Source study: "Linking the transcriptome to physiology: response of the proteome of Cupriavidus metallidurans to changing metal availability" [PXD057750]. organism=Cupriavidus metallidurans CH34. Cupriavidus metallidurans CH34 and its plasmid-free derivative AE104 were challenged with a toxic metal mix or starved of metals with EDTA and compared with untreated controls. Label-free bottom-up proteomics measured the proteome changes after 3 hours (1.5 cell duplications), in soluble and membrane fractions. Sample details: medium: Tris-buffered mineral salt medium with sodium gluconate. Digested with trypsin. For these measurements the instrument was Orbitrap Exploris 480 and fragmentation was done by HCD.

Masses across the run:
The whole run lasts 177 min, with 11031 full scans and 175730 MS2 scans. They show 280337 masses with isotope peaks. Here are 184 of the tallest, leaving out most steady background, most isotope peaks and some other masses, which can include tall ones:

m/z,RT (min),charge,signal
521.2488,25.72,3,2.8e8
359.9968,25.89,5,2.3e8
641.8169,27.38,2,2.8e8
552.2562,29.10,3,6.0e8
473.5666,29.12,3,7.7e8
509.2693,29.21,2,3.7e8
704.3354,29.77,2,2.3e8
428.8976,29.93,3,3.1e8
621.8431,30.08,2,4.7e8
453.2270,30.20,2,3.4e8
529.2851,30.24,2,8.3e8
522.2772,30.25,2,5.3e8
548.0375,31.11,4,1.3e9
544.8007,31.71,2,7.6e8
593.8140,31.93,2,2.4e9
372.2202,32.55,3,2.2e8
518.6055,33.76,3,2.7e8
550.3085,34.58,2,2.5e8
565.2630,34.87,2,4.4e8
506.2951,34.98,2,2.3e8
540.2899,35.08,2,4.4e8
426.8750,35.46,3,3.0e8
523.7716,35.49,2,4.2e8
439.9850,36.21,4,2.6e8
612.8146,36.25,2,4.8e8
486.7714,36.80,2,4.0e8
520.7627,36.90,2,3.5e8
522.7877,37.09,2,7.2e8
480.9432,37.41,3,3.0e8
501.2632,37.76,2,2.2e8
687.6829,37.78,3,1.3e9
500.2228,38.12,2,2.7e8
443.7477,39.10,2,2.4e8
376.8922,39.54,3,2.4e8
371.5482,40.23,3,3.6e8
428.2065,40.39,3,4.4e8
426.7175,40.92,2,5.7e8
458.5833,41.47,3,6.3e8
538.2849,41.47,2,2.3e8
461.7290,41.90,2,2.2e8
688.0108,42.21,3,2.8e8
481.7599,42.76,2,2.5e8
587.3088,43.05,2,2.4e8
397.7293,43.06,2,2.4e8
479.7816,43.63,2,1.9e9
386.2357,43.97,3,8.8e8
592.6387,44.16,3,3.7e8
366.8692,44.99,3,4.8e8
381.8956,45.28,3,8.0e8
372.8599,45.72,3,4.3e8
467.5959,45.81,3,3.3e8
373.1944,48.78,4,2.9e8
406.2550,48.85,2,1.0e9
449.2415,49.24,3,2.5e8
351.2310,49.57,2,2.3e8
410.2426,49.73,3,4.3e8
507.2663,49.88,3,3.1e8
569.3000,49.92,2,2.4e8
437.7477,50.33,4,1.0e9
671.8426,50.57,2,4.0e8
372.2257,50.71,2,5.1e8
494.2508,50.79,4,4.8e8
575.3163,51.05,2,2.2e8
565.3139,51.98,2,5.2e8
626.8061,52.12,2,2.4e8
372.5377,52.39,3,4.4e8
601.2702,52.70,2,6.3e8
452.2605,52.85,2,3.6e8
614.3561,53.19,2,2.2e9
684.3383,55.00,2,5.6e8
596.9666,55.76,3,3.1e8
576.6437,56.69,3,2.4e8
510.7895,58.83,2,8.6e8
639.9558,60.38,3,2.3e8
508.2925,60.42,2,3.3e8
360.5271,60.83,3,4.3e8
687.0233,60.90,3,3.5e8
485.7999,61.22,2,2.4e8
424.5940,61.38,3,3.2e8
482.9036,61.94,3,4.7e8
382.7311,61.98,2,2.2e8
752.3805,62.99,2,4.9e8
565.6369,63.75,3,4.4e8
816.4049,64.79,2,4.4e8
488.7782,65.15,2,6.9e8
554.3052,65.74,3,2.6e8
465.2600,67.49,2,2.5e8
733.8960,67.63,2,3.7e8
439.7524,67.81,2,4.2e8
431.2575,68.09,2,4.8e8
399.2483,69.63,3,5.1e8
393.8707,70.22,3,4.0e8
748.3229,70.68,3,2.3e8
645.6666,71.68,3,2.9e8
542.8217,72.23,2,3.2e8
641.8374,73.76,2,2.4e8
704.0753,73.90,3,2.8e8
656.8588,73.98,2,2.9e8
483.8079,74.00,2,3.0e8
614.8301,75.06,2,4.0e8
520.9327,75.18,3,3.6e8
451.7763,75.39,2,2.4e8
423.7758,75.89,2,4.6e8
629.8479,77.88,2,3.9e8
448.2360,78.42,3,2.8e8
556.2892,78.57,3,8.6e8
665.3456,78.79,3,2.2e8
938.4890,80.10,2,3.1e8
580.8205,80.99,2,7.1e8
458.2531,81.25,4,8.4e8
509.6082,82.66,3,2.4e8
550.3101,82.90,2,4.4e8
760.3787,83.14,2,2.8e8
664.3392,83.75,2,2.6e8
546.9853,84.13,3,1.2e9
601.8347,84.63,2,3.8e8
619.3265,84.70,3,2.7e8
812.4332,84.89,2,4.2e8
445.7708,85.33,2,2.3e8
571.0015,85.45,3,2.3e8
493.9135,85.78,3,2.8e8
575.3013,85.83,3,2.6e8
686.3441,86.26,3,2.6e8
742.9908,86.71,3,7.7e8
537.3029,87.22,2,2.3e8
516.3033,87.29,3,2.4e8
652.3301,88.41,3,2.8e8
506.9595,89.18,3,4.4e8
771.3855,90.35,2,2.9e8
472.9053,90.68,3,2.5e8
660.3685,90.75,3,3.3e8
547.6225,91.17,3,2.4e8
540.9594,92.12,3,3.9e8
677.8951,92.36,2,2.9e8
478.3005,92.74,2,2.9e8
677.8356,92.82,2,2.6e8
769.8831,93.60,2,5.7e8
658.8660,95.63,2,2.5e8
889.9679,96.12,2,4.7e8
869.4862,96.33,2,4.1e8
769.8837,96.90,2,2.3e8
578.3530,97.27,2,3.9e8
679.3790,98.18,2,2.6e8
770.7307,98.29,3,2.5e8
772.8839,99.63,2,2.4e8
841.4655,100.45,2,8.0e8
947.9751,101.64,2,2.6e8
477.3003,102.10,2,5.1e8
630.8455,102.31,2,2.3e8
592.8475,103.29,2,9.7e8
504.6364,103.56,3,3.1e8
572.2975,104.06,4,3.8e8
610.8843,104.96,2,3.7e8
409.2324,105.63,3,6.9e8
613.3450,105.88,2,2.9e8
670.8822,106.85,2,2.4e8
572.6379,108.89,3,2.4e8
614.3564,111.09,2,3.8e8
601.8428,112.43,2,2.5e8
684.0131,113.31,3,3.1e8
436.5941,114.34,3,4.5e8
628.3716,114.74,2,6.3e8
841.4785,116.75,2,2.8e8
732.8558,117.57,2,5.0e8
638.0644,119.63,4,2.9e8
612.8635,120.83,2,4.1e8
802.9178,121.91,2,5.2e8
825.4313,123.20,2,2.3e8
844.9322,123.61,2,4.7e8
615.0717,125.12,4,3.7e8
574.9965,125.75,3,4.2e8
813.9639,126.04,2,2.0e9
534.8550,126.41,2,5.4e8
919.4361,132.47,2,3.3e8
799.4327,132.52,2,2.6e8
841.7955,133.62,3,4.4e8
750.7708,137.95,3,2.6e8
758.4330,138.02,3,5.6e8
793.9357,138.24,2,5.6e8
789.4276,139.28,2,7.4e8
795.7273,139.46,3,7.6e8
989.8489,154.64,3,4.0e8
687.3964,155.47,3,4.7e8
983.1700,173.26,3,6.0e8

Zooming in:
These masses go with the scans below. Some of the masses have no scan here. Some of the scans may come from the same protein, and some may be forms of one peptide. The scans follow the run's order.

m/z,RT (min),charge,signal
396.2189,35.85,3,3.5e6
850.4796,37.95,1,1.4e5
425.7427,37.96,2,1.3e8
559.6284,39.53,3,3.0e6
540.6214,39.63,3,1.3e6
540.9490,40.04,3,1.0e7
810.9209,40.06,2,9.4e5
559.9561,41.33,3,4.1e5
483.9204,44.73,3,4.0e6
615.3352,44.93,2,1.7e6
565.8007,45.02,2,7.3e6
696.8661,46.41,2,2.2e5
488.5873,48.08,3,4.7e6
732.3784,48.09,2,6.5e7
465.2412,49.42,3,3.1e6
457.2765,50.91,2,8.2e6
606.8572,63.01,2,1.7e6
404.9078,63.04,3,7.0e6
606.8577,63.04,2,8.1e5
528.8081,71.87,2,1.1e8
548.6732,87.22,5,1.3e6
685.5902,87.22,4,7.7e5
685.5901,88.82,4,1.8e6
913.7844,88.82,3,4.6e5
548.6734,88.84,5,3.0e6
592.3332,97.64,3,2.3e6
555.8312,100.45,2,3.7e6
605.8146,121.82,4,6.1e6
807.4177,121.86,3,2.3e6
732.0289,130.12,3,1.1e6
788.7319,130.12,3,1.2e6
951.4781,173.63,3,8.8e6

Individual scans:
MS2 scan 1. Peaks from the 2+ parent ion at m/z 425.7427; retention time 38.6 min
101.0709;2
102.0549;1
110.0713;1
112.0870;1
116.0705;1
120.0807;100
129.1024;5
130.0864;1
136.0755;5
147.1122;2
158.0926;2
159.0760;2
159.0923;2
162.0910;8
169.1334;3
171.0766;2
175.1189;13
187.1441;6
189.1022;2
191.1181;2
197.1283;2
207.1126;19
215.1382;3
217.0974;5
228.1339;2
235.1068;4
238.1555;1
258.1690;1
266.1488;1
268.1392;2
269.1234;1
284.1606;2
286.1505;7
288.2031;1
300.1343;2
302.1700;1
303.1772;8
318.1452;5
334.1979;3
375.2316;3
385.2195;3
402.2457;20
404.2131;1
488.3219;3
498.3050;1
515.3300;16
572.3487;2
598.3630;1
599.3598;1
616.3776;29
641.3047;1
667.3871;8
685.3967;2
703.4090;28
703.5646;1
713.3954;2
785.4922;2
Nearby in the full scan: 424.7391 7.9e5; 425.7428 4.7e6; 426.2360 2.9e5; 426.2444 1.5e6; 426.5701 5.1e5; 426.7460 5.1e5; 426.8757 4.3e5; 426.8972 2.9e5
Sequences that fit:
* FSTLVQR (confident)
Protein: Glutamine synthetase (glnA, Q1LLN5)
Annotation:
- imm(F), 120.0807
- y5, 616.3776
- y6, 703.4090
- y3, 402.2457
- a2, 207.1126
- y4, 515.3300
- y1, 175.1189
- y2, 303.1772
- y2-NH3, 286.1505
- internal TL-CO, 187.1441
- b2-H2O, 217.0974
- b3-H2O, 318.1452
- b2, 235.1068
- internal TL, 215.1382
- y3-NH3, 385.2195
- internal TL-H2O, 197.1283
- internal VQ, 228.1339
- y6-H2O, 685.3967
- internal STL-H2O, 284.1606
- imm(Q), 101.0709
- y1-NH3, 158.0926
- internal STL, 302.1700
- imm(R-NH3), 112.0870
- y5-H2O, 598.3630
- y4^2, 258.1690
- y4-NH3, 498.3050

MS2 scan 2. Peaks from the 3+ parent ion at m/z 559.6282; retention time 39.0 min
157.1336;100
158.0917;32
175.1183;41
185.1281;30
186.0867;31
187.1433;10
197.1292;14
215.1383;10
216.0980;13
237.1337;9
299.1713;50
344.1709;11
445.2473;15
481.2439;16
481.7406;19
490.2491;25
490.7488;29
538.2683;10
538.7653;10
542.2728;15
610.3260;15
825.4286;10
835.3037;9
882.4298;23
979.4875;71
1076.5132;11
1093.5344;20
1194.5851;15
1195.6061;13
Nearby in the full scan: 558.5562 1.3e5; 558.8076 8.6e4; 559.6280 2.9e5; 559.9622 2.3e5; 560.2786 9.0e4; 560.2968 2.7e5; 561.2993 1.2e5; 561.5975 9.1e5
Sequences that fit:
* ALNAITNPGTNSYK[Carbamidomethyl]R (likely)
Protein: Glutamine synthetase (glnA, Q1LLN5), if the peptide is right
Annotation:
- a2, 157.1336
- y8, 979.4875
- b3, 299.1713
- y1, 175.1183
- y1-NH3, 158.0917
- internal NA, 186.0867
- b2, 185.1281
- y8^2 13C, 490.7488
- y8^2, 490.2491
- y7, 882.4298
- y9, 1093.5344
- y8-NH3^2, 481.7406
- y8-H2O^2, 481.2439
- y4, 610.3260
- y10, 1194.5851
- internal IT-H2O, 197.1292
- internal TN, 216.0980
- y9-NH3, 1076.5132
- internal IT, 215.1383
- internal IT-CO, 187.1433
- y9-NH3^2, 538.7653
- y6, 825.4286
- y9-H2O^2, 538.2683

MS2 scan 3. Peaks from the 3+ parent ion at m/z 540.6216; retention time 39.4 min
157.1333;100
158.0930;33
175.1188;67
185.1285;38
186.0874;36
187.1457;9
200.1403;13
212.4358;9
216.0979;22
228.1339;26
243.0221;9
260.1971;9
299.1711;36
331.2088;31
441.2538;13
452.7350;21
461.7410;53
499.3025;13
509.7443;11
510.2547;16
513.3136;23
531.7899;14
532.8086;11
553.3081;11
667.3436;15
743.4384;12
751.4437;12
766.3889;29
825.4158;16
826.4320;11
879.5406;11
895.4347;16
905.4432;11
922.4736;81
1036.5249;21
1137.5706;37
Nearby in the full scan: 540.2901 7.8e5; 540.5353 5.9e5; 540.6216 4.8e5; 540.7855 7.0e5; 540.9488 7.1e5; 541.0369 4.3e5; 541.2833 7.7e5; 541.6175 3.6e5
Sequences that fit:
* ALNAITNPGTNSYKR (confident)
Protein: Glutamine synthetase (glnA, Q1LLN5)
Annotation:
- a2, 157.1333
- y8, 922.4736
- y1, 175.1188
- y8^2, 461.7410
- b2, 185.1285
- y10, 1137.5706
- internal NA, 186.0874
- b3, 299.1711
- y1-NH3, 158.0930
- y14-NH3^2, 766.3889
- internal LN, 228.1339
- internal TN, 216.0979
- y8-H2O^2, 452.7350
- y9, 1036.5249
- y7, 825.4158
- internal LN-CO, 200.1403
- y4, 553.3081
- y8-NH3, 905.4432

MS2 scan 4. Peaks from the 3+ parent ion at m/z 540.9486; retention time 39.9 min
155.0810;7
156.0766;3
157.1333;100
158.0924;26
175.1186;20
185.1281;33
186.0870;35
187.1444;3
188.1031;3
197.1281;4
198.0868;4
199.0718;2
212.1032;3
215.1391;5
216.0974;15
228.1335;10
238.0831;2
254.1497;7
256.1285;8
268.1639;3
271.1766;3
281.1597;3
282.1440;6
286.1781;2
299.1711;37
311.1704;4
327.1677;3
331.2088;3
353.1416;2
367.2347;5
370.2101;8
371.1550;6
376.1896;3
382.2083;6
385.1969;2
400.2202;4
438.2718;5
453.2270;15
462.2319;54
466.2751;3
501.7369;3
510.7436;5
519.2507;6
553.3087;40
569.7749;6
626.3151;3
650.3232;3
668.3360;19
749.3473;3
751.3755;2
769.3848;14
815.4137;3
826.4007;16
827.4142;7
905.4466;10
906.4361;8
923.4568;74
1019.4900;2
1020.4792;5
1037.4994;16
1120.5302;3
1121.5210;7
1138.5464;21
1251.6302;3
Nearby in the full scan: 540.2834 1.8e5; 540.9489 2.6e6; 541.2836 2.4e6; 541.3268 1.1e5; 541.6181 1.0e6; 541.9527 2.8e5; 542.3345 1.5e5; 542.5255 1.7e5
Compared with scan 3, this peptide measures about 0.98 Da heavier. Recurring here: that scan's b2, b3, y1 and y4. Shifted by that mass, divided by the ion's charge: that scan's y7 to 826.4007, y8 to 923.4568, y8^2 to 462.2319, y9 to 1037.4994, y10 to 1138.5464.
Sequences that fit:
* ALNAITNPGTN[Deamidated]SYKR (confident)
Protein: Glutamine synthetase (glnA, Q1LLN5)
Annotation:
- a2, 157.1333
- y8, 923.4568
- y8^2, 462.2319
- y4, 553.3087
- b3, 299.1711
- internal NA, 186.0870
- b2, 185.1281
- y1-NH3, 158.0924
- y10, 1138.5464
- y1, 175.1186
- y5, 668.3360
- y7, 826.4007
- y9, 1037.4994
- internal TN, 216.0974
- y8-H2O^2, 453.2270
- y6, 769.3848
- y8-H2O, 905.4466
- internal LN, 228.1335
- y8-NH3, 906.4361
- b4, 370.2101
- internal PGT, 256.1285
- internal PG, 155.0810
- y10-NH3, 1121.5210
- internal PGTN[Deamidated], 371.1550
- y9^2, 519.2507
- b3-NH3, 282.1440
- y10^2, 569.7749
- internal IT, 215.1391
- y9-NH3, 1020.4792
- y9-NH3^2, 510.7436
- internal TN-H2O, 198.0868
- internal IT-H2O, 197.1281
- internal NAIT, 400.2202
- y6-H2O^2, 376.1896
- internal IT-CO, 187.1444
- b3-H2O, 281.1597
- y5-H2O, 650.3232
- internal NP, 212.1032
- y11^2, 626.3151
- internal AIT-H2O, 268.1639
- y10-H2O, 1120.5302
- internal TN-CO, 188.1031
- a3, 271.1766
- y11, 1251.6302
- y3, 466.2751
- y9-H2O, 1019.4900
- internal AIT, 286.1781
- y6^2, 385.1969
- y6-H2O, 751.3755

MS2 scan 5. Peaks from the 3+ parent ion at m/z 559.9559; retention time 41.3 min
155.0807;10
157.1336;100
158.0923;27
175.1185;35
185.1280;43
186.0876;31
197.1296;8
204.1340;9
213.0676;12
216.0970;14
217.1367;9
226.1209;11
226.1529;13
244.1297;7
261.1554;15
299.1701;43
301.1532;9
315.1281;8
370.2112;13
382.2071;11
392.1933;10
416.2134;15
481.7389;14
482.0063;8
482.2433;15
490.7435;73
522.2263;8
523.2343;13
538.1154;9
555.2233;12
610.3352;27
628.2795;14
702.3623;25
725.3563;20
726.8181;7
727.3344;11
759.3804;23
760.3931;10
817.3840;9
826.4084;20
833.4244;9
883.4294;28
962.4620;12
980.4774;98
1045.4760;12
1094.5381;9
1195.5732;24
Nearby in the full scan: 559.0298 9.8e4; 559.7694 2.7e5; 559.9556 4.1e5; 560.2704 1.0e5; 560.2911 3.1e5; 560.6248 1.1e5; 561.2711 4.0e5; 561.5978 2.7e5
Against scan 3, the neutral mass is about 58.00 Da heavier. The peaks in common include scan 3's b2, b3 and y1. Shifted by that mass, divided by the ion's charge: scan 3's y7 to 883.4294, y8 to 980.4774, y8^2 to 490.7435, y9 to 1094.5381, y10 to 1195.5732.
Sequences that fit:
* ALNAITNPGTNSYK[Carboxymethyl]R (likely)
Protein: Glutamine synthetase (glnA, Q1LLN5), if the peptide is right
Annotation:
- a2, 157.1336
- y8, 980.4774
- y8^2, 490.7435
- b2, 185.1280
- b3, 299.1701
- y1, 175.1185
- internal NA, 186.0876
- y7, 883.4294
- y1-NH3, 158.0923
- y10, 1195.5732
- y5, 725.3563
- y6, 826.4084
- y8-H2O^2 13C, 482.2433
- y8-H2O^2, 481.7389
- internal TN, 216.0970
- b4, 370.2112
- y8-H2O, 962.4620
- internal PG, 155.0807
- y9, 1094.5381

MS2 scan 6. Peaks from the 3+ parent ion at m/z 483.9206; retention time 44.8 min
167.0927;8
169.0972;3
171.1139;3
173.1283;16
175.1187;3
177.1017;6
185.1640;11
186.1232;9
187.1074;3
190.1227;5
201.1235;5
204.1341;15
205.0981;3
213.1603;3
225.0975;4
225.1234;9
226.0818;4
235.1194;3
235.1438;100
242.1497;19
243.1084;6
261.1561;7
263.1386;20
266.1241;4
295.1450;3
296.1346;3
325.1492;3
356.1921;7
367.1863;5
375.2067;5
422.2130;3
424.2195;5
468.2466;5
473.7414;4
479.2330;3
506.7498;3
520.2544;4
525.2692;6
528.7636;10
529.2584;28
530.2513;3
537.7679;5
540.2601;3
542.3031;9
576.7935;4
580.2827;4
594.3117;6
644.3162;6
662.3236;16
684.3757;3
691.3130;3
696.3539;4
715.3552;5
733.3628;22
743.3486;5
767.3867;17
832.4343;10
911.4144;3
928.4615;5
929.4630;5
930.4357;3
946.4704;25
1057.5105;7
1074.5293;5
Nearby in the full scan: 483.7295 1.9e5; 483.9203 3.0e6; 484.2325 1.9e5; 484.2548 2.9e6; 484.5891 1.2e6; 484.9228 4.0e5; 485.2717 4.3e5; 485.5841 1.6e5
Sequences that fit: no reliable match

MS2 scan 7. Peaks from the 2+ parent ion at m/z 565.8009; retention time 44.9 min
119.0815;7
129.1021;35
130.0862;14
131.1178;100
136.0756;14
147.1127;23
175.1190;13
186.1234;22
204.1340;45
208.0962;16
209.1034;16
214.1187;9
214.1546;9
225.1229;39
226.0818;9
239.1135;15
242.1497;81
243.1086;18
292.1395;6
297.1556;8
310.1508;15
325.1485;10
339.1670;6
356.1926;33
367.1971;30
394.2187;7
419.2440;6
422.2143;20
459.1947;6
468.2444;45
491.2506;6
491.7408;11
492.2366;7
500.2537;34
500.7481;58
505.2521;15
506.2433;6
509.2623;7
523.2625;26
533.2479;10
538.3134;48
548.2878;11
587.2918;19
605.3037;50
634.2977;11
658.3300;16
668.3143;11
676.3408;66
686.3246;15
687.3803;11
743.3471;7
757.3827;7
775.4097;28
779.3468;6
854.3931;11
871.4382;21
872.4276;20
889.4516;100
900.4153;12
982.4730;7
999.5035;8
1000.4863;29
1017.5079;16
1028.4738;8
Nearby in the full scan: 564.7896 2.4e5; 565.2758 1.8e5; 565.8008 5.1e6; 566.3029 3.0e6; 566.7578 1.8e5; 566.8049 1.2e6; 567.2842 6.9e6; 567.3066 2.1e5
Sequences that fit:
* IQNVAHTYGK (confident)
Protein: Glutamine synthetase (glnA, Q1LLN5)
Annotation:
- y8, 889.4516
- b2, 242.1497
- y6, 676.3408
- y9-NH3^2, 500.7481
- y5, 605.3037
- y4, 468.2444
- y2, 204.1340
- b2-NH3, 225.1229
- y1-H2O, 129.1021
- y9-H2O^2, 500.2537
- b3, 356.1926
- y3, 367.1971
- y9-NH3, 1000.4863
- y7, 775.4097
- y1, 147.1127
- y2-H2O, 186.1234
- y8-H2O, 871.4382
- internal NVAH, 422.2143
- y8-NH3, 872.4276
- y5-H2O, 587.2918
- internal QN, 243.1086
- internal AH, 209.1034
- y6-H2O, 658.3300
- y9, 1017.5079
- internal HT, 239.1135
- internal AHT, 310.1508
- imm(Y), 136.0756
- y1-NH3, 130.0862
- a2, 214.1546
- internal NV, 214.1187
- y9-H2O, 999.5035
- y9^2, 509.2623
- internal AHT-H2O, 292.1395
- internal HTYG, 459.1947
- b3-NH3, 339.1670

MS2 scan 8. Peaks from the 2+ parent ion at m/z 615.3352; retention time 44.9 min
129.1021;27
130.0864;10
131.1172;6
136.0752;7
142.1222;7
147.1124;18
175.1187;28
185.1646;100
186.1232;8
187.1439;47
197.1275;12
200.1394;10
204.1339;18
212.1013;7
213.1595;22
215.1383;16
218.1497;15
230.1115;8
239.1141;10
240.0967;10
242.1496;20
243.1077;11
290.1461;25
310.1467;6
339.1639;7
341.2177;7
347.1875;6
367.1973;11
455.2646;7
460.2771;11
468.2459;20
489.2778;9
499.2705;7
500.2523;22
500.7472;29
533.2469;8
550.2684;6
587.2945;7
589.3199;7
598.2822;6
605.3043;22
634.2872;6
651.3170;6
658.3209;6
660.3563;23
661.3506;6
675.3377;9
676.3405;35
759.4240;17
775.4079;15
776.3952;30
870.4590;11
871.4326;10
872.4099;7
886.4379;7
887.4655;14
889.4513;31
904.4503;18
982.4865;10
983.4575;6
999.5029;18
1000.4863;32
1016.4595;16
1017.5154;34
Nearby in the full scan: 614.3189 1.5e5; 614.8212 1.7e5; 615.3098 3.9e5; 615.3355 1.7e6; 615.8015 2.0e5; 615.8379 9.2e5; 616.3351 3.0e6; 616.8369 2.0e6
Against scan 7, the neutral mass is about 99.07 Da heavier. Shared peaks include that scan's y2, y3, y4, y5, y6, y7, y8 and y9. Shifted by that mass: scan 7's b2 to 341.2177 (b3 here), b3 to 455.2646 (b4 here).
Sequences that fit:
* VIQNVAHTYGK (confident)
Protein: Glutamine synthetase (glnA, Q1LLN5)
Annotation:
- a2, 185.1646
- y6, 676.3405
- y9, 1017.5154
- y9-NH3, 1000.4863
- y8, 889.4513
- y9-NH3^2, 500.7472
- y1-H2O, 129.1021
- b2, 213.1595
- y9-H2O^2, 500.2523
- y5, 605.3043
- internal IQ, 242.1496
- y4, 468.2459
- y2, 204.1339
- y9-H2O, 999.5029
- y1, 147.1124
- y7, 775.4079
- y3, 367.1973
- internal QN, 243.1077
- internal HT, 239.1141
- y8-H2O, 871.4326
- y1-NH3, 130.0864
- y2-H2O, 186.1232
- b4, 455.2646
- imm(Y), 136.0752
- b3, 341.2177
- y5-H2O, 587.2945

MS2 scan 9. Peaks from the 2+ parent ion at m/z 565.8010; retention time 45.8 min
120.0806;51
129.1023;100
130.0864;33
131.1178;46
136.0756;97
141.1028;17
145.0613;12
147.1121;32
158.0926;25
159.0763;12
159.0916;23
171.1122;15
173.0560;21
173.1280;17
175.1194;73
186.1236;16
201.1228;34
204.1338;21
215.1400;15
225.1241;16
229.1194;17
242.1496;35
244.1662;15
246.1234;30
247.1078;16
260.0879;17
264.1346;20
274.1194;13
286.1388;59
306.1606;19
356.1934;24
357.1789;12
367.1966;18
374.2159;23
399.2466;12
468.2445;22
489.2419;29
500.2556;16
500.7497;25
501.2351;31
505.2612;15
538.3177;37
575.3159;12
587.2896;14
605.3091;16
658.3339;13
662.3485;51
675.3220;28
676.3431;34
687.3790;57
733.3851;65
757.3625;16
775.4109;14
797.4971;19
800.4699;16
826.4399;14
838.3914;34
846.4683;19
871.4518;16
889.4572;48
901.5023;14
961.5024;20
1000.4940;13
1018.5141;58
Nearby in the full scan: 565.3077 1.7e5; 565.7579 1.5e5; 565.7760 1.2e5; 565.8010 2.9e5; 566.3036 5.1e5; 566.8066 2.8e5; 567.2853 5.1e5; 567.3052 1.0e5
The same precursor as scan 7. The peaks in common include scan 7's y1, y2, y3, y4, y5, y6, y7 and y8.
Sequences that fit:
* IQNVAHTYGK (confident)
Protein: Glutamine synthetase (glnA, Q1LLN5)
Annotation:
- y1-H2O, 129.1023
- imm(Y), 136.0756
- y8, 889.4572
- b2, 242.1496
- y6, 676.3431
- y1-NH3, 130.0864
- y1, 147.1121
- y9-NH3^2, 500.7497
- b3, 356.1934
- y4, 468.2445
- y2, 204.1338
- y3, 367.1966
- y8-H2O, 871.4518
- b2-NH3, 225.1241
- y2-H2O, 186.1236
- y9-H2O^2, 500.2556
- y5, 605.3091
- y7, 775.4109
- y5-H2O, 587.2896
- y9-NH3, 1000.4940
- y6-H2O, 658.3339

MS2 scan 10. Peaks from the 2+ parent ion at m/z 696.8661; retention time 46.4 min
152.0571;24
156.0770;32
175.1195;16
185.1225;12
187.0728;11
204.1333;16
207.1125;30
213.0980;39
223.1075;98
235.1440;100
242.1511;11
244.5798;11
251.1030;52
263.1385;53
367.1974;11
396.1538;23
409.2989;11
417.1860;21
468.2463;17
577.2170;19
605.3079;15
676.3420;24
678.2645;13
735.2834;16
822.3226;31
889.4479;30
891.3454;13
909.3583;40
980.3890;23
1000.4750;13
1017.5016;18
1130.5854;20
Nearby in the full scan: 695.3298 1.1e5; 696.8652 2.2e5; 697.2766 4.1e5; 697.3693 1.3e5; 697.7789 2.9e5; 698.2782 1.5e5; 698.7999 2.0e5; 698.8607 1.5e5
Compared with scan 8, the neutral mass is about 163.06 Da heavier. Shared peaks include that scan's y2, y3, y4, y5, y6, y8 and y9.
Sequences that fit:
* YVIQNVAHTYGK (confident)
Protein: Glutamine synthetase (glnA, Q1LLN5)
Annotation:
- a2, 235.1440
- b2, 263.1385
- y8, 889.4479
- y6, 676.3420
- y10, 1130.5854
- y9, 1017.5016
- y4, 468.2463
- y2, 204.1333
- y5, 605.3079
- y9-NH3, 1000.4750
- y3, 367.1974

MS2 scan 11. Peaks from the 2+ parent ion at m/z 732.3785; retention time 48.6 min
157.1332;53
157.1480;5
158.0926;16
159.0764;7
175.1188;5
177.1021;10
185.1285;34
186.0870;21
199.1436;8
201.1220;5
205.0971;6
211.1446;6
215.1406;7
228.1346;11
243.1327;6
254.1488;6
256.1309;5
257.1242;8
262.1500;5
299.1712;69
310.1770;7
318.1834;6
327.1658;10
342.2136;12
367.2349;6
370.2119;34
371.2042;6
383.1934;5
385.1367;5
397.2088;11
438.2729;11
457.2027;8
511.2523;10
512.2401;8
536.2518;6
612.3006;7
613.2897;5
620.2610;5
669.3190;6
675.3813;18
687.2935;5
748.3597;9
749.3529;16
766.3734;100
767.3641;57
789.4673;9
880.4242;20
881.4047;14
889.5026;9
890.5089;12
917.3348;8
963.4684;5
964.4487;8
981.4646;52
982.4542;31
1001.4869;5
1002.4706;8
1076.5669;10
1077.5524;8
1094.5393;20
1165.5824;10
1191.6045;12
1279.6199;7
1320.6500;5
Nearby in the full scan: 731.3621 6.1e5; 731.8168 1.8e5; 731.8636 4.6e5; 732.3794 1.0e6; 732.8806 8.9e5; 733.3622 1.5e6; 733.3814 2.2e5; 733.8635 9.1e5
Compared with scan 3, the neutral mass is about 156.10 Da lighter. Shared peaks include that scan's b2 and b3. Shifted by that mass: scan 3's y4 to 397.2088 (y3 here), y7 to 669.3190 (y6 here), y8 to 766.3734 (y7 here), y9 to 880.4242 (y8 here), y10 to 981.4646 (y9 here).
Sequences that fit:
* ALNAITNPGTNSYK (confident)
Protein: Glutamine synthetase (glnA, Q1LLN5)
Annotation:
- y7, 766.3734
- b3, 299.1712
- a2, 157.1332
- y9, 981.4646
- b4, 370.2119
- b2, 185.1285
- internal NA, 186.0870
- y8, 880.4242
- y10, 1094.5393
- internal NA-CO, 158.0926
- y7-NH3, 749.3529
- a4, 342.2136
- y3, 397.2088
- internal LN, 228.1346
- y4, 511.2523
- y11, 1165.5824
- y7-H2O, 748.3597
- y9-NH3, 964.4487
- internal PGTNS, 457.2027
- y5, 612.3006
- internal IT, 215.1406
- y2, 310.1770
- internal GT, 159.0764
- y12, 1279.6199
- y6, 669.3190
- internal PGT, 256.1309

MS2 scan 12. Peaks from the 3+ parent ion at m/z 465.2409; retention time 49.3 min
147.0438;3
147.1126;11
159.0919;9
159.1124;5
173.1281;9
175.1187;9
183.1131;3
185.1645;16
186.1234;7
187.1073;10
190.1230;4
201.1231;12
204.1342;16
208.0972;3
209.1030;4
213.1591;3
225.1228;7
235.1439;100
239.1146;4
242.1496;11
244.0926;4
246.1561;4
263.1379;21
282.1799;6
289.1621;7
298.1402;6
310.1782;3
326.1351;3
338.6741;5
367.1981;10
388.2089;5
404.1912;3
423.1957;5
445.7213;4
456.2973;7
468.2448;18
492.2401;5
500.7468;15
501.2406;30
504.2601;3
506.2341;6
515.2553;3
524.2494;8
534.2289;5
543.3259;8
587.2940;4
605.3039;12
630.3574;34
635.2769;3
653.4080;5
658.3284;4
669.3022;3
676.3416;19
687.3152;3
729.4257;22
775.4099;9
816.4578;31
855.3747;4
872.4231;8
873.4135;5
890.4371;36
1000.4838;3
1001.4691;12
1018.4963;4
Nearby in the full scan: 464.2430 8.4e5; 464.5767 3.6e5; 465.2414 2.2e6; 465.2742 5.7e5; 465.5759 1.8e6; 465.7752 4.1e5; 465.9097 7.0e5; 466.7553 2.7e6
Against scan 10, the neutral mass is about 0.98 Da heavier. Shared peaks include scan 10's b2, y2, y3, y4, y5 and y6. Shifted by that mass: scan 10's y8 to 890.4371, y9 to 1018.4963.
Sequences that fit:
* YVIQN[Deamidated]VAHTYGK (confident)
Protein: Glutamine synthetase (glnA, Q1LLN5)
Annotation:
- a2, 235.1439
- y8, 890.4371
- y9-NH3^2, 501.2406
- b2, 263.1379
- y6, 676.3416
- y4, 468.2448
- internal VI-CO, 185.1645
- y2, 204.1342
- y9-H2O^2, 500.7468
- y5, 605.3039
- y9-NH3, 1001.4691
- internal IQ, 242.1496
- y1, 147.1126
- y2-NH3, 187.1073
- y3, 367.1981
- y7, 775.4099
- y8-H2O, 872.4231
- y2-H2O, 186.1234
- y6^2, 338.6741
- internal N[Deamidated]VAH, 423.1957
- y8-NH3, 873.4135
- y7^2, 388.2089
- y6-H2O, 658.3284
- internal AH, 209.1030
- internal HT, 239.1146
- y5-H2O, 587.2940
- internal QN[Deamidated], 244.0926
- y9, 1018.4963
- y8^2, 445.7213
- internal VI, 213.1591
- y9-H2O, 1000.4838

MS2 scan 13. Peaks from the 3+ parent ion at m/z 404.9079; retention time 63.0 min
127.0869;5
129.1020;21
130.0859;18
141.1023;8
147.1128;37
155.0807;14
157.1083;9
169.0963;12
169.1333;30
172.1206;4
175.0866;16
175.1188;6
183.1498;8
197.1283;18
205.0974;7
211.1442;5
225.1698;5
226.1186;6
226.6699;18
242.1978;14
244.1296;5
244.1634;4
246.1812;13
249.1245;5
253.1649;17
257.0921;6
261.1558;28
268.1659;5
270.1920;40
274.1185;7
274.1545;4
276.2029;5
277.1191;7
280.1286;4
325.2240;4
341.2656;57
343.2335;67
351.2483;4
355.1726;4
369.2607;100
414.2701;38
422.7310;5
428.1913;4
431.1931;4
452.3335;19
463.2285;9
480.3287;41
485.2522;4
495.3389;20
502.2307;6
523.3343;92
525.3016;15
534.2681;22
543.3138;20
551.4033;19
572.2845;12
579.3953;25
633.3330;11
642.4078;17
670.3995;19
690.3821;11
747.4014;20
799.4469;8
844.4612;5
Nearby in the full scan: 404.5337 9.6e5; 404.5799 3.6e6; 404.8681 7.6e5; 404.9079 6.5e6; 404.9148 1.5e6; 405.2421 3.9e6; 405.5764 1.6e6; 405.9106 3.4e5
Sequences that fit:
* RLVPGFEAPVK (confident)
Protein: Glutamine synthetase (glnA, Q1LLN5)
Annotation:
- b3, 369.2607
- b5, 523.3343
- y3, 343.2335
- a3, 341.2656
- b2, 270.1920
- y4, 414.2701
- y1, 147.1128
- internal VP-CO, 169.1333
- y1-H2O, 129.1020
- y5, 543.3138
- y7, 747.4014
- a5, 495.3389
- b6, 670.3995
- internal VP, 197.1283
- y1-NH3, 130.0859
- b2-NH3, 253.1649
- a6, 642.4078
- y5-H2O, 525.3016
- internal PG, 155.0807
- a2, 242.1978
- y2, 246.1812
- internal AP, 169.0963
- y6, 690.3821
- b7, 799.4469
- internal AP-CO, 141.1023
- internal FE, 277.1191
- internal GF, 205.0974
- internal PGFEA, 502.2307
- y8^2, 422.7310
- internal FE-CO, 249.1245
- b2-NH3^2, 127.0869
- y8, 844.4612
- internal APV, 268.1659
- y3^2, 172.1206
- internal PGFE, 431.1931
- y3-H2O, 325.2240
- b3-H2O, 351.2483

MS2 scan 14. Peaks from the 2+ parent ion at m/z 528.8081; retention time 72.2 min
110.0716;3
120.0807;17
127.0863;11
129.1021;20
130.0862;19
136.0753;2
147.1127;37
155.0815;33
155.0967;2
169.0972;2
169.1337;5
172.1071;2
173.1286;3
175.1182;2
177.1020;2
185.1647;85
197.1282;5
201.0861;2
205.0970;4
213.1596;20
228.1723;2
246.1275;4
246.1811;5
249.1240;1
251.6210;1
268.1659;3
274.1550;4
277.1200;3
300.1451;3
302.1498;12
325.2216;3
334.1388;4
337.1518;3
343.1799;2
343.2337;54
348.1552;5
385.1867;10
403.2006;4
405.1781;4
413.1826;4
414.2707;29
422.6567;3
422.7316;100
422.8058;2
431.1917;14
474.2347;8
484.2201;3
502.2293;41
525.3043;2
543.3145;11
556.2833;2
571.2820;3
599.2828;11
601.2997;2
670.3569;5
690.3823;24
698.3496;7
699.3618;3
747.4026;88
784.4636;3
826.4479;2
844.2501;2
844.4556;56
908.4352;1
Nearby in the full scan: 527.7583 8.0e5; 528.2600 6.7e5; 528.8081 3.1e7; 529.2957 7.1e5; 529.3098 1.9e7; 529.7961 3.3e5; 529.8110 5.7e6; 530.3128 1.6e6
Relative to scan 13, this peptide measures about 156.10 Da lighter. Recurring here: that scan's y2, y3, y4, y5, y6, y7, y8 and y8^2. Shifted by that mass: that scan's b3 to 213.1596 (b2 here).
Sequences that fit:
* LVPGFEAPVK (confident)
Protein: Glutamine synthetase (glnA, Q1LLN5)
Annotation:
- y8^2, 422.7316
- y7, 747.4026
- a2, 185.1647
- y8, 844.4556
- y3, 343.2337
- internal PGFEA, 502.2293
- y1, 147.1127
- internal PG, 155.0815
- y4, 414.2707
- y6, 690.3823
- b2, 213.1596
- y1-H2O, 129.1021
- y1-NH3, 130.0862
- imm(F), 120.0807
- internal PGFE, 431.1917
- internal PGF, 302.1498
- internal PGFEAP, 599.2828
- y5, 543.3145
- internal PG-CO, 127.0863
- internal FEA, 348.1552
- internal VP, 197.1282
- y2, 246.1811
- internal VP-CO, 169.1337
- internal GFEA, 405.1781
- internal GFE, 334.1388
- internal GF, 205.0970
- internal FE, 277.1200
- y3-H2O, 325.2216
- internal APV, 268.1659
- internal GF-CO, 177.1020
- y5-H2O, 525.3043
- internal AP, 169.0972
- y8-H2O, 826.4479
- internal EA, 201.0861
- y2-H2O, 228.1723
- internal FE-CO, 249.1240

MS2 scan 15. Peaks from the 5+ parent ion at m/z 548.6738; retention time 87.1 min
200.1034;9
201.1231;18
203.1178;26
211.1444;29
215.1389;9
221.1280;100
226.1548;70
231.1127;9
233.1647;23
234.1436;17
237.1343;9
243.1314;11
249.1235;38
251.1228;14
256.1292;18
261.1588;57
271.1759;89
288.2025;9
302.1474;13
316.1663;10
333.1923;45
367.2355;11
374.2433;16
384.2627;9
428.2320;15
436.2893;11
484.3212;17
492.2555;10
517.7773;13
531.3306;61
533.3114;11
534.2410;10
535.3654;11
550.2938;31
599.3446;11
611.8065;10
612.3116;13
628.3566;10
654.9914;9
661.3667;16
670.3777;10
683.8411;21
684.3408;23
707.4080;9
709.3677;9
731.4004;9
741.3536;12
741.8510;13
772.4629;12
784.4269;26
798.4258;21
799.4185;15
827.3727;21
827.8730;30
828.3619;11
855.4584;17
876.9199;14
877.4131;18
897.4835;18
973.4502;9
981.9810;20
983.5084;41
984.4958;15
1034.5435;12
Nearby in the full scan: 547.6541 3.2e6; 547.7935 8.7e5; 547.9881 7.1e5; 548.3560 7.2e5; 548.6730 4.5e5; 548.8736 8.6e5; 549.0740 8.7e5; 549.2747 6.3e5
Sequences that fit:
* TATFMPKPIVGDN[Deamidated]GSGMHVHQSIWK (probable)
Protein: Glutamine synthetase (glnA, Q1LLN5)
Annotation:
- y2, 333.1923
- y15^2 13C, 827.8730
- y12^2 13C, 684.3408
- y15^2, 827.3727
- y6, 798.4258
- y12^2, 683.8411
- y18^2, 981.9810
- y7, 897.4835
- b3-H2O, 256.1292
- y5, 661.3667
- y16^2, 876.9199
- y8^2, 517.7773
- y10^2 13C, 612.3116
- y13^2 13C, 741.8510
- y8, 1034.5435
- y13^2, 741.3536
- internal PKPI, 436.2893
- y4, 533.3114
- internal PIVG, 367.2355
- b5-H2O, 534.2410
- y2-NH3, 316.1663
- y10^2, 611.8065
- y18-NH3^2, 973.4502
- y18^3, 654.9914

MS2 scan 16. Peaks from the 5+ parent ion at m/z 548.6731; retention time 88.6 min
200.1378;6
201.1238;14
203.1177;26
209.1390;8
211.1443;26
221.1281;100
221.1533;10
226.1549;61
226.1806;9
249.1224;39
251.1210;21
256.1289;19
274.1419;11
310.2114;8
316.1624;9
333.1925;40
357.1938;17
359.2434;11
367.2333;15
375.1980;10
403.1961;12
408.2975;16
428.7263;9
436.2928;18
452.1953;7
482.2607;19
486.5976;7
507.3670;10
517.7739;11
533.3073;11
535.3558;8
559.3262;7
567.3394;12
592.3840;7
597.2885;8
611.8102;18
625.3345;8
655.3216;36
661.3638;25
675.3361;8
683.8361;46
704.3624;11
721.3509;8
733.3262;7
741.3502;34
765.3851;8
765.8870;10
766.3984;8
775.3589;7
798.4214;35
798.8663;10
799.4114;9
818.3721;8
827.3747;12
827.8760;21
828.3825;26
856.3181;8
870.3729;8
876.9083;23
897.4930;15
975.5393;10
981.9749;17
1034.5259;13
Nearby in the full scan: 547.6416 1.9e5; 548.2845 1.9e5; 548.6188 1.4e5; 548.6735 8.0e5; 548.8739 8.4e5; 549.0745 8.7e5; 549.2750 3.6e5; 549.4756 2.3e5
The same precursor as scan 15, but 2 min later. The peaks in common include scan 15's y7, y8^2, y10^2, y12^2, y13^2, y15^2, y16^2 and y18^2.
Sequences that fit:
* TATFMPKPIVGDN[Deamidated]GSGMHVHQSIWK (confident)
Protein: Glutamine synthetase (glnA, Q1LLN5)
Annotation:
- y12^2, 683.8361
- y2, 333.1925
- y11^2, 655.3216
- y6, 798.4214
- y13^2, 741.3502
- y15^2 13C2, 828.3825
- y5, 661.3638
- y16^2, 876.9083
- y15^2 13C, 827.8760
- b3-H2O, 256.1289
- internal PIVGD, 482.2607
- internal PKPI, 436.2928
- y10^2, 611.8102
- y18^2, 981.9749
- internal MPK, 357.1938
- y7, 897.4930
- internal PIVG, 367.2333
- b4-H2O, 403.1961
- y15^2, 827.3747
- b3, 274.1419
- y4, 533.3073
- y8^2, 517.7739
- y14^2, 798.8663
- b8-H2O^2, 428.7263
- y2-NH3, 316.1624
- y15-H2O^2, 818.3721
- internal PIV, 310.2114
- internal PIVGDN[Deamidated], 597.2885
- internal PKPIV, 535.3558
- internal PKPIVG, 592.3840

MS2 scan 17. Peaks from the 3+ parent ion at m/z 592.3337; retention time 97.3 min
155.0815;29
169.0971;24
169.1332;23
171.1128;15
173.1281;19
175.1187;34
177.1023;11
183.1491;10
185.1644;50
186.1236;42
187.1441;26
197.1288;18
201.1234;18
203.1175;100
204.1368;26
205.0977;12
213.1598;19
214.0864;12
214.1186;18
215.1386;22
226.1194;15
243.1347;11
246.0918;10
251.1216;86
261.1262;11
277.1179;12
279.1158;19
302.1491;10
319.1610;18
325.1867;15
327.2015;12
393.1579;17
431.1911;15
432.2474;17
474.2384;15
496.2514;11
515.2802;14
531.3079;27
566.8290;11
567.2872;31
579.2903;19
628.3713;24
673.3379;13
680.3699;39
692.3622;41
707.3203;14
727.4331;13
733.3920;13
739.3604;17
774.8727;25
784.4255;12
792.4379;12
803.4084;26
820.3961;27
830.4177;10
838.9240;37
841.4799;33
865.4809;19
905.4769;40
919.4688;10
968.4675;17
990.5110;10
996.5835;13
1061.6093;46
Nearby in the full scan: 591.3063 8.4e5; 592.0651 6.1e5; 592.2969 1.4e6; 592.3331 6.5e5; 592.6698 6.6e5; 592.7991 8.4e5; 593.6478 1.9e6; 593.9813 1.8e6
Against scan 14, this peptide measures about 718.38 Da heavier. The peaks in common include scan 14's b2. Moved by the same mass: scan 14's y1 to 865.4809 (y7 here), y3 to 1061.6093 (y9 here).
Sequences that fit:
* LVPGFEAPVK[Carbamidomethyl]LAYSAR (probable)
Protein: Glutamine synthetase (glnA, Q1LLN5)
Annotation:
- a2, 185.1644
- y9, 1061.6093
- y6, 680.3699
- y1, 175.1187
- y5, 567.2872
- y9^2, 531.3079
- b2, 213.1598
- y7, 865.4809
- internal PGFE, 431.1911
- y13^2, 733.3920
- y4, 496.2514
- y10^2, 566.8290
- internal PGF, 302.1491

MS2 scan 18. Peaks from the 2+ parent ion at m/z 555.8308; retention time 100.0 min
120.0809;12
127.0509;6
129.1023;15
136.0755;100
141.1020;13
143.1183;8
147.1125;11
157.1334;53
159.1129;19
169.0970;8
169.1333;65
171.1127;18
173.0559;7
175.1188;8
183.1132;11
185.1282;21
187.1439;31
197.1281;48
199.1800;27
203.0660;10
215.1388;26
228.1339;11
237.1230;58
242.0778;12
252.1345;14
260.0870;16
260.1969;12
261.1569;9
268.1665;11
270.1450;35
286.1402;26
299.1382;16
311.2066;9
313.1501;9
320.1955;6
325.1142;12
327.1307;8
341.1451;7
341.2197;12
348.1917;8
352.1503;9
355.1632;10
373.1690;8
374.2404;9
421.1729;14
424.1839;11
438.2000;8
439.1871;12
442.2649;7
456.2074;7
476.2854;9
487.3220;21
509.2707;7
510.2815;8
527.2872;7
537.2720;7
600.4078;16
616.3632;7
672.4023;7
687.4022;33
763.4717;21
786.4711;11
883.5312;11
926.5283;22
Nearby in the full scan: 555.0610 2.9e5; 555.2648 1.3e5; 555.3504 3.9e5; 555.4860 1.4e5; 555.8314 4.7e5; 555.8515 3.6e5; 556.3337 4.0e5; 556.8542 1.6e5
Sequences that fit:
* ALYYIGGIIK (confident)
Protein: Glutamine synthetase (glnA, Q1LLN5)
Annotation:
- imm(Y), 136.0755
- a2, 157.1334
- y8, 926.5283
- b2, 185.1282
- y7, 763.4717
- y5, 487.3220
- y6, 600.4078
- y1-H2O, 129.1023
- internal IGGI, 341.2197
- y2, 260.1969
- internal IGG, 228.1339
- y1, 147.1125
- b3, 348.1917
- a3, 320.1955

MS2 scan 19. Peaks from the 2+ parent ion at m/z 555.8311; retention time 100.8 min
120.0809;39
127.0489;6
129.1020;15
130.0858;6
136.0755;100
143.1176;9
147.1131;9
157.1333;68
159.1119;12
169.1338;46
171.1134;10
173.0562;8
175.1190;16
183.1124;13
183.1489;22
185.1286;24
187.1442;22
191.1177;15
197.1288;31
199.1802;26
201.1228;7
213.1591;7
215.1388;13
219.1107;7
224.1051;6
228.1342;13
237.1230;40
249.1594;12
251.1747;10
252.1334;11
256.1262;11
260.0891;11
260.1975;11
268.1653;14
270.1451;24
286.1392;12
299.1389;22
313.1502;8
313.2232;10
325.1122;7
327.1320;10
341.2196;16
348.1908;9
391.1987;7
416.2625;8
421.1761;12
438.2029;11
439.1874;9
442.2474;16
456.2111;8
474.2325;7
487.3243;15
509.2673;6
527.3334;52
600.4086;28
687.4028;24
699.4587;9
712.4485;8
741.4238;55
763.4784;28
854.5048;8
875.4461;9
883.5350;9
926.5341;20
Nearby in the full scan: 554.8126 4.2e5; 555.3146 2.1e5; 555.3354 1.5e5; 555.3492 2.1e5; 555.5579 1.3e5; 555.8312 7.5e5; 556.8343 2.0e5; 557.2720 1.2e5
The same precursor as scan 18. The peaks in common include scan 18's b2, b3, y1, y2, y5, y6, y7 and y8.
Sequences that fit:
* ALYYIGGIIK (confident)
Protein: Glutamine synthetase (glnA, Q1LLN5)
Annotation:
- imm(Y), 136.0755
- a2, 157.1333
- y6, 600.4086
- y7, 763.4784
- b2, 185.1286
- y8, 926.5341
- internal IGGI, 341.2196
- y1-H2O, 129.1020
- y5, 487.3243
- internal IGG, 228.1342
- y2, 260.1975
- y1, 147.1131
- b3, 348.1908
- internal YIGG, 391.1987
- y1-NH3, 130.0858

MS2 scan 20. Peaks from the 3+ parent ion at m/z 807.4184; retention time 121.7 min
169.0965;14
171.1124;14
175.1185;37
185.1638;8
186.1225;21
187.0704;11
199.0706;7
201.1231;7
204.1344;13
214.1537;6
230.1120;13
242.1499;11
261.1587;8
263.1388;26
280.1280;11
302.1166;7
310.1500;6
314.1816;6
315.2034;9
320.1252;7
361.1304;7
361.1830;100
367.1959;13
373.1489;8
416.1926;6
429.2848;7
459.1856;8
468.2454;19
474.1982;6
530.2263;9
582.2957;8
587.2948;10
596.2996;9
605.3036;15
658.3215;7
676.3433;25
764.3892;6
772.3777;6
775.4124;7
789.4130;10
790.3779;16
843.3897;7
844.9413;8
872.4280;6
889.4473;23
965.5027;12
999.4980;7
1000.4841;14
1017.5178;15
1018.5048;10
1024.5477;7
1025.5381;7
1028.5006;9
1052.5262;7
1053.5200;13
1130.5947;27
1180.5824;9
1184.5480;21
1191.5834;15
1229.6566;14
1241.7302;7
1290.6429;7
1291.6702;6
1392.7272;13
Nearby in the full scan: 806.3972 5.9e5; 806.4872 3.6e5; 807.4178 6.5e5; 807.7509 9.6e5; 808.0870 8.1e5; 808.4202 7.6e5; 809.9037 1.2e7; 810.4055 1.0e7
Compared with scan 10, the neutral mass is about 1027.52 Da heavier. Shared peaks include that scan's y2, y3, y4, y5, y6, y8, y9 and y10. Shifted by that mass: scan 10's b2 to 1290.6429 (b10 here).
Sequences that fit:
* ADWTQLQK[Carbamidomethyl]YVIQNVAHTYGK (probable)
Protein: Glutamine synthetase (glnA, Q1LLN5)
Annotation:
- y10, 1130.5947
- internal YV, 263.1388
- y6, 676.3433
- y8, 889.4473
- y2-H2O, 186.1225
- y4, 468.2454
- b9, 1191.5834
- y9, 1017.5178
- y5, 605.3036
- internal VA, 171.1124
- y9-NH3, 1000.4841
- y11, 1229.6566
- internal TQ, 230.1120
- y2, 204.1344
- y12, 1392.7272
- y3, 367.1959
- y16-NH3^2, 965.5027
- b2, 187.0704
- internal QL, 242.1499
- y13^2, 789.4130
- b17-H2O^2, 1018.5048
- y5-H2O, 587.2948
- b9^2, 596.2996
- b8, 1028.5006
- b3, 373.1489
- y14-NH3^2, 844.9413
- y6-H2O, 658.3215
- b10, 1290.6429
- y17^2, 1024.5477
- y7, 775.4124
- b7, 843.3897
- y9-H2O, 999.4980
- internal WTQ, 416.1926
- internal AHT, 310.1500
- internal QK[Carbamidomethyl], 314.1816
- internal QL-CO, 214.1537
- y8-NH3, 872.4280
- b4, 474.1982

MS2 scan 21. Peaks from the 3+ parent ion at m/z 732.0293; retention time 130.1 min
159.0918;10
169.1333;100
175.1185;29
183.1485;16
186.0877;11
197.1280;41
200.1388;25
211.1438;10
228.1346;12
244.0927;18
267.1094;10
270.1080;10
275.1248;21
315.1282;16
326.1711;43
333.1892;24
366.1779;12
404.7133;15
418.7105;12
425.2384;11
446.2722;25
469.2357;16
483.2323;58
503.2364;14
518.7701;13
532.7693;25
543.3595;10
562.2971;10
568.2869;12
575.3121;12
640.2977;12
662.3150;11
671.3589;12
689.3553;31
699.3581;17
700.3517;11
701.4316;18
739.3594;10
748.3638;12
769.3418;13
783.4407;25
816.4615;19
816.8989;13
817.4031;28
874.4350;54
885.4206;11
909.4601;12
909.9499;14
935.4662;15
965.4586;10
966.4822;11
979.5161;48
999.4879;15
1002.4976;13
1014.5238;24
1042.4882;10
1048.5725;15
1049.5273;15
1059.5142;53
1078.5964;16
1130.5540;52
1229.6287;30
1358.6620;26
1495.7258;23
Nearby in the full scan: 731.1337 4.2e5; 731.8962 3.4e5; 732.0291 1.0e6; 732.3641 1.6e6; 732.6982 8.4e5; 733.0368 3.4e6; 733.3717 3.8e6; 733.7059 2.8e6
Sequences that fit:
* PVEVHHHEVAGQGQNEIGTR (confident)
Protein: Glutamine synthetase (glnA, Q1LLN5)
Annotation:
- a2, 169.1333
- b8^2, 483.2323
- y8, 874.4350
- y10, 1059.5142
- y11, 1130.5540
- b3, 326.1711
- b2, 197.1280
- y6, 689.3553
- y12, 1229.6287
- y1, 175.1185
- y13, 1358.6620
- b9^2, 532.7693
- y4, 446.2722
- y3, 333.1892
- y14, 1495.7258
- internal HH, 275.1248
- internal NE, 244.0927
- b6, 699.3581
- y18^2, 999.4879
- internal EVHH, 503.2364
- y9, 1002.4976
- y15^2, 816.8989
- b10^2, 568.2869
- y5, 575.3121
- internal VAG, 228.1346
- y14^2, 748.3638
- a6, 671.3589
- internal EVH, 366.1779
- b7^2, 418.7105
- b4, 425.2384
- internal GQ, 186.0877
- y16^2, 885.4206
- internal HE, 267.1094
- y10-NH3, 1042.4882
- b8, 965.4586
- b5, 562.2971
- y14-H2O^2, 739.3594

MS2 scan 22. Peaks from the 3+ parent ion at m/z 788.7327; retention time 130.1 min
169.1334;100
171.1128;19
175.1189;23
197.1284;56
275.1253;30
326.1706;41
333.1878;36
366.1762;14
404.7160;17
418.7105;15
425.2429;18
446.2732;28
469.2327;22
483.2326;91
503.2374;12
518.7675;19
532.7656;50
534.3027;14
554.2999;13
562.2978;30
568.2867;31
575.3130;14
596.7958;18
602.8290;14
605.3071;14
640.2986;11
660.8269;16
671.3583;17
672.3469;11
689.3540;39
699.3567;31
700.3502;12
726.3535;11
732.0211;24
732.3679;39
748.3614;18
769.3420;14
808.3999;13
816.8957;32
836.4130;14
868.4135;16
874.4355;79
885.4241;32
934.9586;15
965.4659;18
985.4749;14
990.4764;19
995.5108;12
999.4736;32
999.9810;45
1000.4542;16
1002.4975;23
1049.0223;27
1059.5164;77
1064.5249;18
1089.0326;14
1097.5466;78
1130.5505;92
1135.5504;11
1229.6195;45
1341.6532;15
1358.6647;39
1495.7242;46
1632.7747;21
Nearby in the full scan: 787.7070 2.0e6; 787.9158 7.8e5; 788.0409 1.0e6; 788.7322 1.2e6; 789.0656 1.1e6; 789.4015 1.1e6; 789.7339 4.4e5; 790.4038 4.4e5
Relative to scan 21, this peptide measures about 170.11 Da heavier. The two peak together, so the shorter may have broken off the longer in the ion source. Recurring here: that scan's y11, y12, y13, y14, y14^2, y15^2, y16^2 and y18^2. Shifted by that mass, divided by the ion's charge: scan 21's b8 to 1135.5504 (b10 here), b8^2 to 568.2867 (b10^2 here).
Sequences that fit:
* GIPVEVHHHEVAGQGQNEIGTR (confident)
Protein: Glutamine synthetase (glnA, Q1LLN5)
Annotation:
- internal PV-CO, 169.1334
- y11, 1130.5505
- y8, 874.4355
- y20^2, 1097.5466
- y10, 1059.5164
- internal PV, 197.1284
- y14, 1495.7242
- y18^2 13C, 999.9810
- y12, 1229.6195
- internal PVE, 326.1706
- y6, 689.3540
- y13, 1358.6647
- y3, 333.1878
- y15^2, 816.8957
- y18^2, 999.4736
- y16^2, 885.4241
- internal PVEVHH, 699.3567
- b10^2, 568.2867
- internal HH, 275.1253
- internal PVEVH, 562.2978
- y4, 446.2732
- y19^2, 1049.0223
- y1, 175.1189
- y9, 1002.4975
- y15, 1632.7747
- y18-H2O^2, 990.4764
- b2, 171.1128
- y14^2, 748.3614
- y13-NH3, 1341.6532
- y17^2, 934.9586
- y20-NH3^2, 1089.0326
- y9-NH3, 985.4749
- y5, 575.3130
- internal EVH, 366.1762
- internal EVHH, 503.2374
- b10, 1135.5504

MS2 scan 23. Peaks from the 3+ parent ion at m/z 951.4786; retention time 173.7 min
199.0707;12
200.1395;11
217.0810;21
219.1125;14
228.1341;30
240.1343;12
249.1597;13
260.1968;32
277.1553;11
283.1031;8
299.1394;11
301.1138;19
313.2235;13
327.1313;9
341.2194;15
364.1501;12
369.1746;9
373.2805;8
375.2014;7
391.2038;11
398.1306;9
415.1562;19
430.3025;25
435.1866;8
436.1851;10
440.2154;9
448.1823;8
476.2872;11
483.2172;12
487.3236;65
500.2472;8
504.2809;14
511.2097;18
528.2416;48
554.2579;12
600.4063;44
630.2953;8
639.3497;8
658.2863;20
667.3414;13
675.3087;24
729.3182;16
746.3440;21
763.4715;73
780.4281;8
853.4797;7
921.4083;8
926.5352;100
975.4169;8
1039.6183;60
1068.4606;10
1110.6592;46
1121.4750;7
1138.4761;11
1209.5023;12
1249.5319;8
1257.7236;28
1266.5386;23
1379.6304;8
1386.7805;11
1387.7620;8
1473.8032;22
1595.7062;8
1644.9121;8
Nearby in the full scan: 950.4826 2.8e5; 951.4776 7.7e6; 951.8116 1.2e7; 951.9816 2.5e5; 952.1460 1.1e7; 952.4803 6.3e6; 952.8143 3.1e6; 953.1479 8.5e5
Relative to scan 19, this peptide measures about 1741.77 Da heavier. Recurring here: scan 19's y2, y5, y6, y7 and y8.
Sequences that fit:
* DGQNLFAGN[Deamidated]GYAGLSEFALYYIGGIIK (probable)
Protein: Glutamine synthetase (glnA, Q1LLN5)
Annotation:
- y8, 926.5352
- y7, 763.4715
- y5, 487.3236
- y9, 1039.6183
- b5, 528.2416
- y10, 1110.6592
- y6, 600.4063
- y2, 260.1968
- internal NL, 228.1341
- y11, 1257.7236
- y4, 430.3025
- b6, 675.3087
- b13, 1266.5386
- y13, 1473.8032
- internal SE, 217.0810
- b7, 746.3440
- b6-NH3, 658.2863
- b3, 301.1138
- b4, 415.1562
- b5-NH3, 511.2097
- b7-NH3, 729.3182
- internal IGGI, 341.2194
- internal FA, 219.1125
- internal LY-CO, 249.1597
- internal SEF, 364.1501
- internal SE-H2O, 199.0707
- internal LY, 277.1553
- internal NL-CO, 200.1395
- b11, 1138.4761
- internal YY-CO, 299.1394
- internal YY, 327.1313
- internal LYY, 440.2154
- b4-NH3, 398.1306
- a5, 500.2472
- b10, 975.4169
- b16, 1595.7062
- b14, 1379.6304
- b3-H2O, 283.1031
- internal SEFA, 435.1866
- y3, 373.2805
- internal NLF, 375.2014

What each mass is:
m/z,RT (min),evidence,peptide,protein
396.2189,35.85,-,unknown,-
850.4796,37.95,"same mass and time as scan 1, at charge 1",FSTLVQR,glnA
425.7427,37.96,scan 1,FSTLVQR,glnA
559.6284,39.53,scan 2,ALNAITNPGTNSYK[Carbamidomethyl]R (uncertain),"glnA, if the peptide is right"
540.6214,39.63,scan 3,ALNAITNPGTNSYKR,glnA
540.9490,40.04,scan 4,ALNAITNPGTN[Deamidated]SYKR,glnA
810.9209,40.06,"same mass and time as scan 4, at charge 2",ALNAITNPGTN[Deamidated]SYKR,glnA
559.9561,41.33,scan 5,ALNAITNPGTNSYK[Carboxymethyl]R (uncertain),"glnA, if the peptide is right"
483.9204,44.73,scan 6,unknown,-
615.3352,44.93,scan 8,VIQNVAHTYGK,glnA
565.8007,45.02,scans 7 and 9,IQNVAHTYGK,glnA
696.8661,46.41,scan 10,YVIQNVAHTYGK,glnA
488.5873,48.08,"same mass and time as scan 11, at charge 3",ALNAITNPGTNSYK,glnA
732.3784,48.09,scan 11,ALNAITNPGTNSYK,glnA
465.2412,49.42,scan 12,YVIQN[Deamidated]VAHTYGK,glnA
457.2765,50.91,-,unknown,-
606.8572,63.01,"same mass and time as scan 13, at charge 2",RLVPGFEAPVK,glnA
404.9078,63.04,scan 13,RLVPGFEAPVK,glnA
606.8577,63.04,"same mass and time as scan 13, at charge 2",RLVPGFEAPVK,glnA
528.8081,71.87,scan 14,LVPGFEAPVK,glnA
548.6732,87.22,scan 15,TATFMPKPIVGDN[Deamidated]GSGMHVHQSIWK,glnA
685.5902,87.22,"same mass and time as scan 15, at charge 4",TATFMPKPIVGDN[Deamidated]GSGMHVHQSIWK,glnA
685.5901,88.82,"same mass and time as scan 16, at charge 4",TATFMPKPIVGDN[Deamidated]GSGMHVHQSIWK,glnA
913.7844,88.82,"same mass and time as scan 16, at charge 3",TATFMPKPIVGDN[Deamidated]GSGMHVHQSIWK,glnA
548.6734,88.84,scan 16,TATFMPKPIVGDN[Deamidated]GSGMHVHQSIWK,glnA
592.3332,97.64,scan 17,LVPGFEAPVK[Carbamidomethyl]LAYSAR,glnA
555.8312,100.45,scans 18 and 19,ALYYIGGIIK,glnA
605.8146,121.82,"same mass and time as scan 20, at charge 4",ADWTQLQK[Carbamidomethyl]YVIQNVAHTYGK,glnA
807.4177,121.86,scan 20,ADWTQLQK[Carbamidomethyl]YVIQNVAHTYGK,glnA
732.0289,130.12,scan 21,PVEVHHHEVAGQGQNEIGTR,glnA
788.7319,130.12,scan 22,GIPVEVHHHEVAGQGQNEIGTR,glnA
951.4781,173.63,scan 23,DGQNLFAGN[Deamidated]GYAGLSEFALYYIGGIIK,glnA

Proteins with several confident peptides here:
- Scans 1, 3, 4, 7, 8, 9, 10, 11, 12, 13, 14, 15, 16, 17, 18, 19, 20, 21, 22 and 23: 15 peptides of Glutamine synthetase (glnA, Q1LLN5). These scans cover residues 206-306 and 310-340 of its 471 residues. Scans 2 and 5 may belong here too.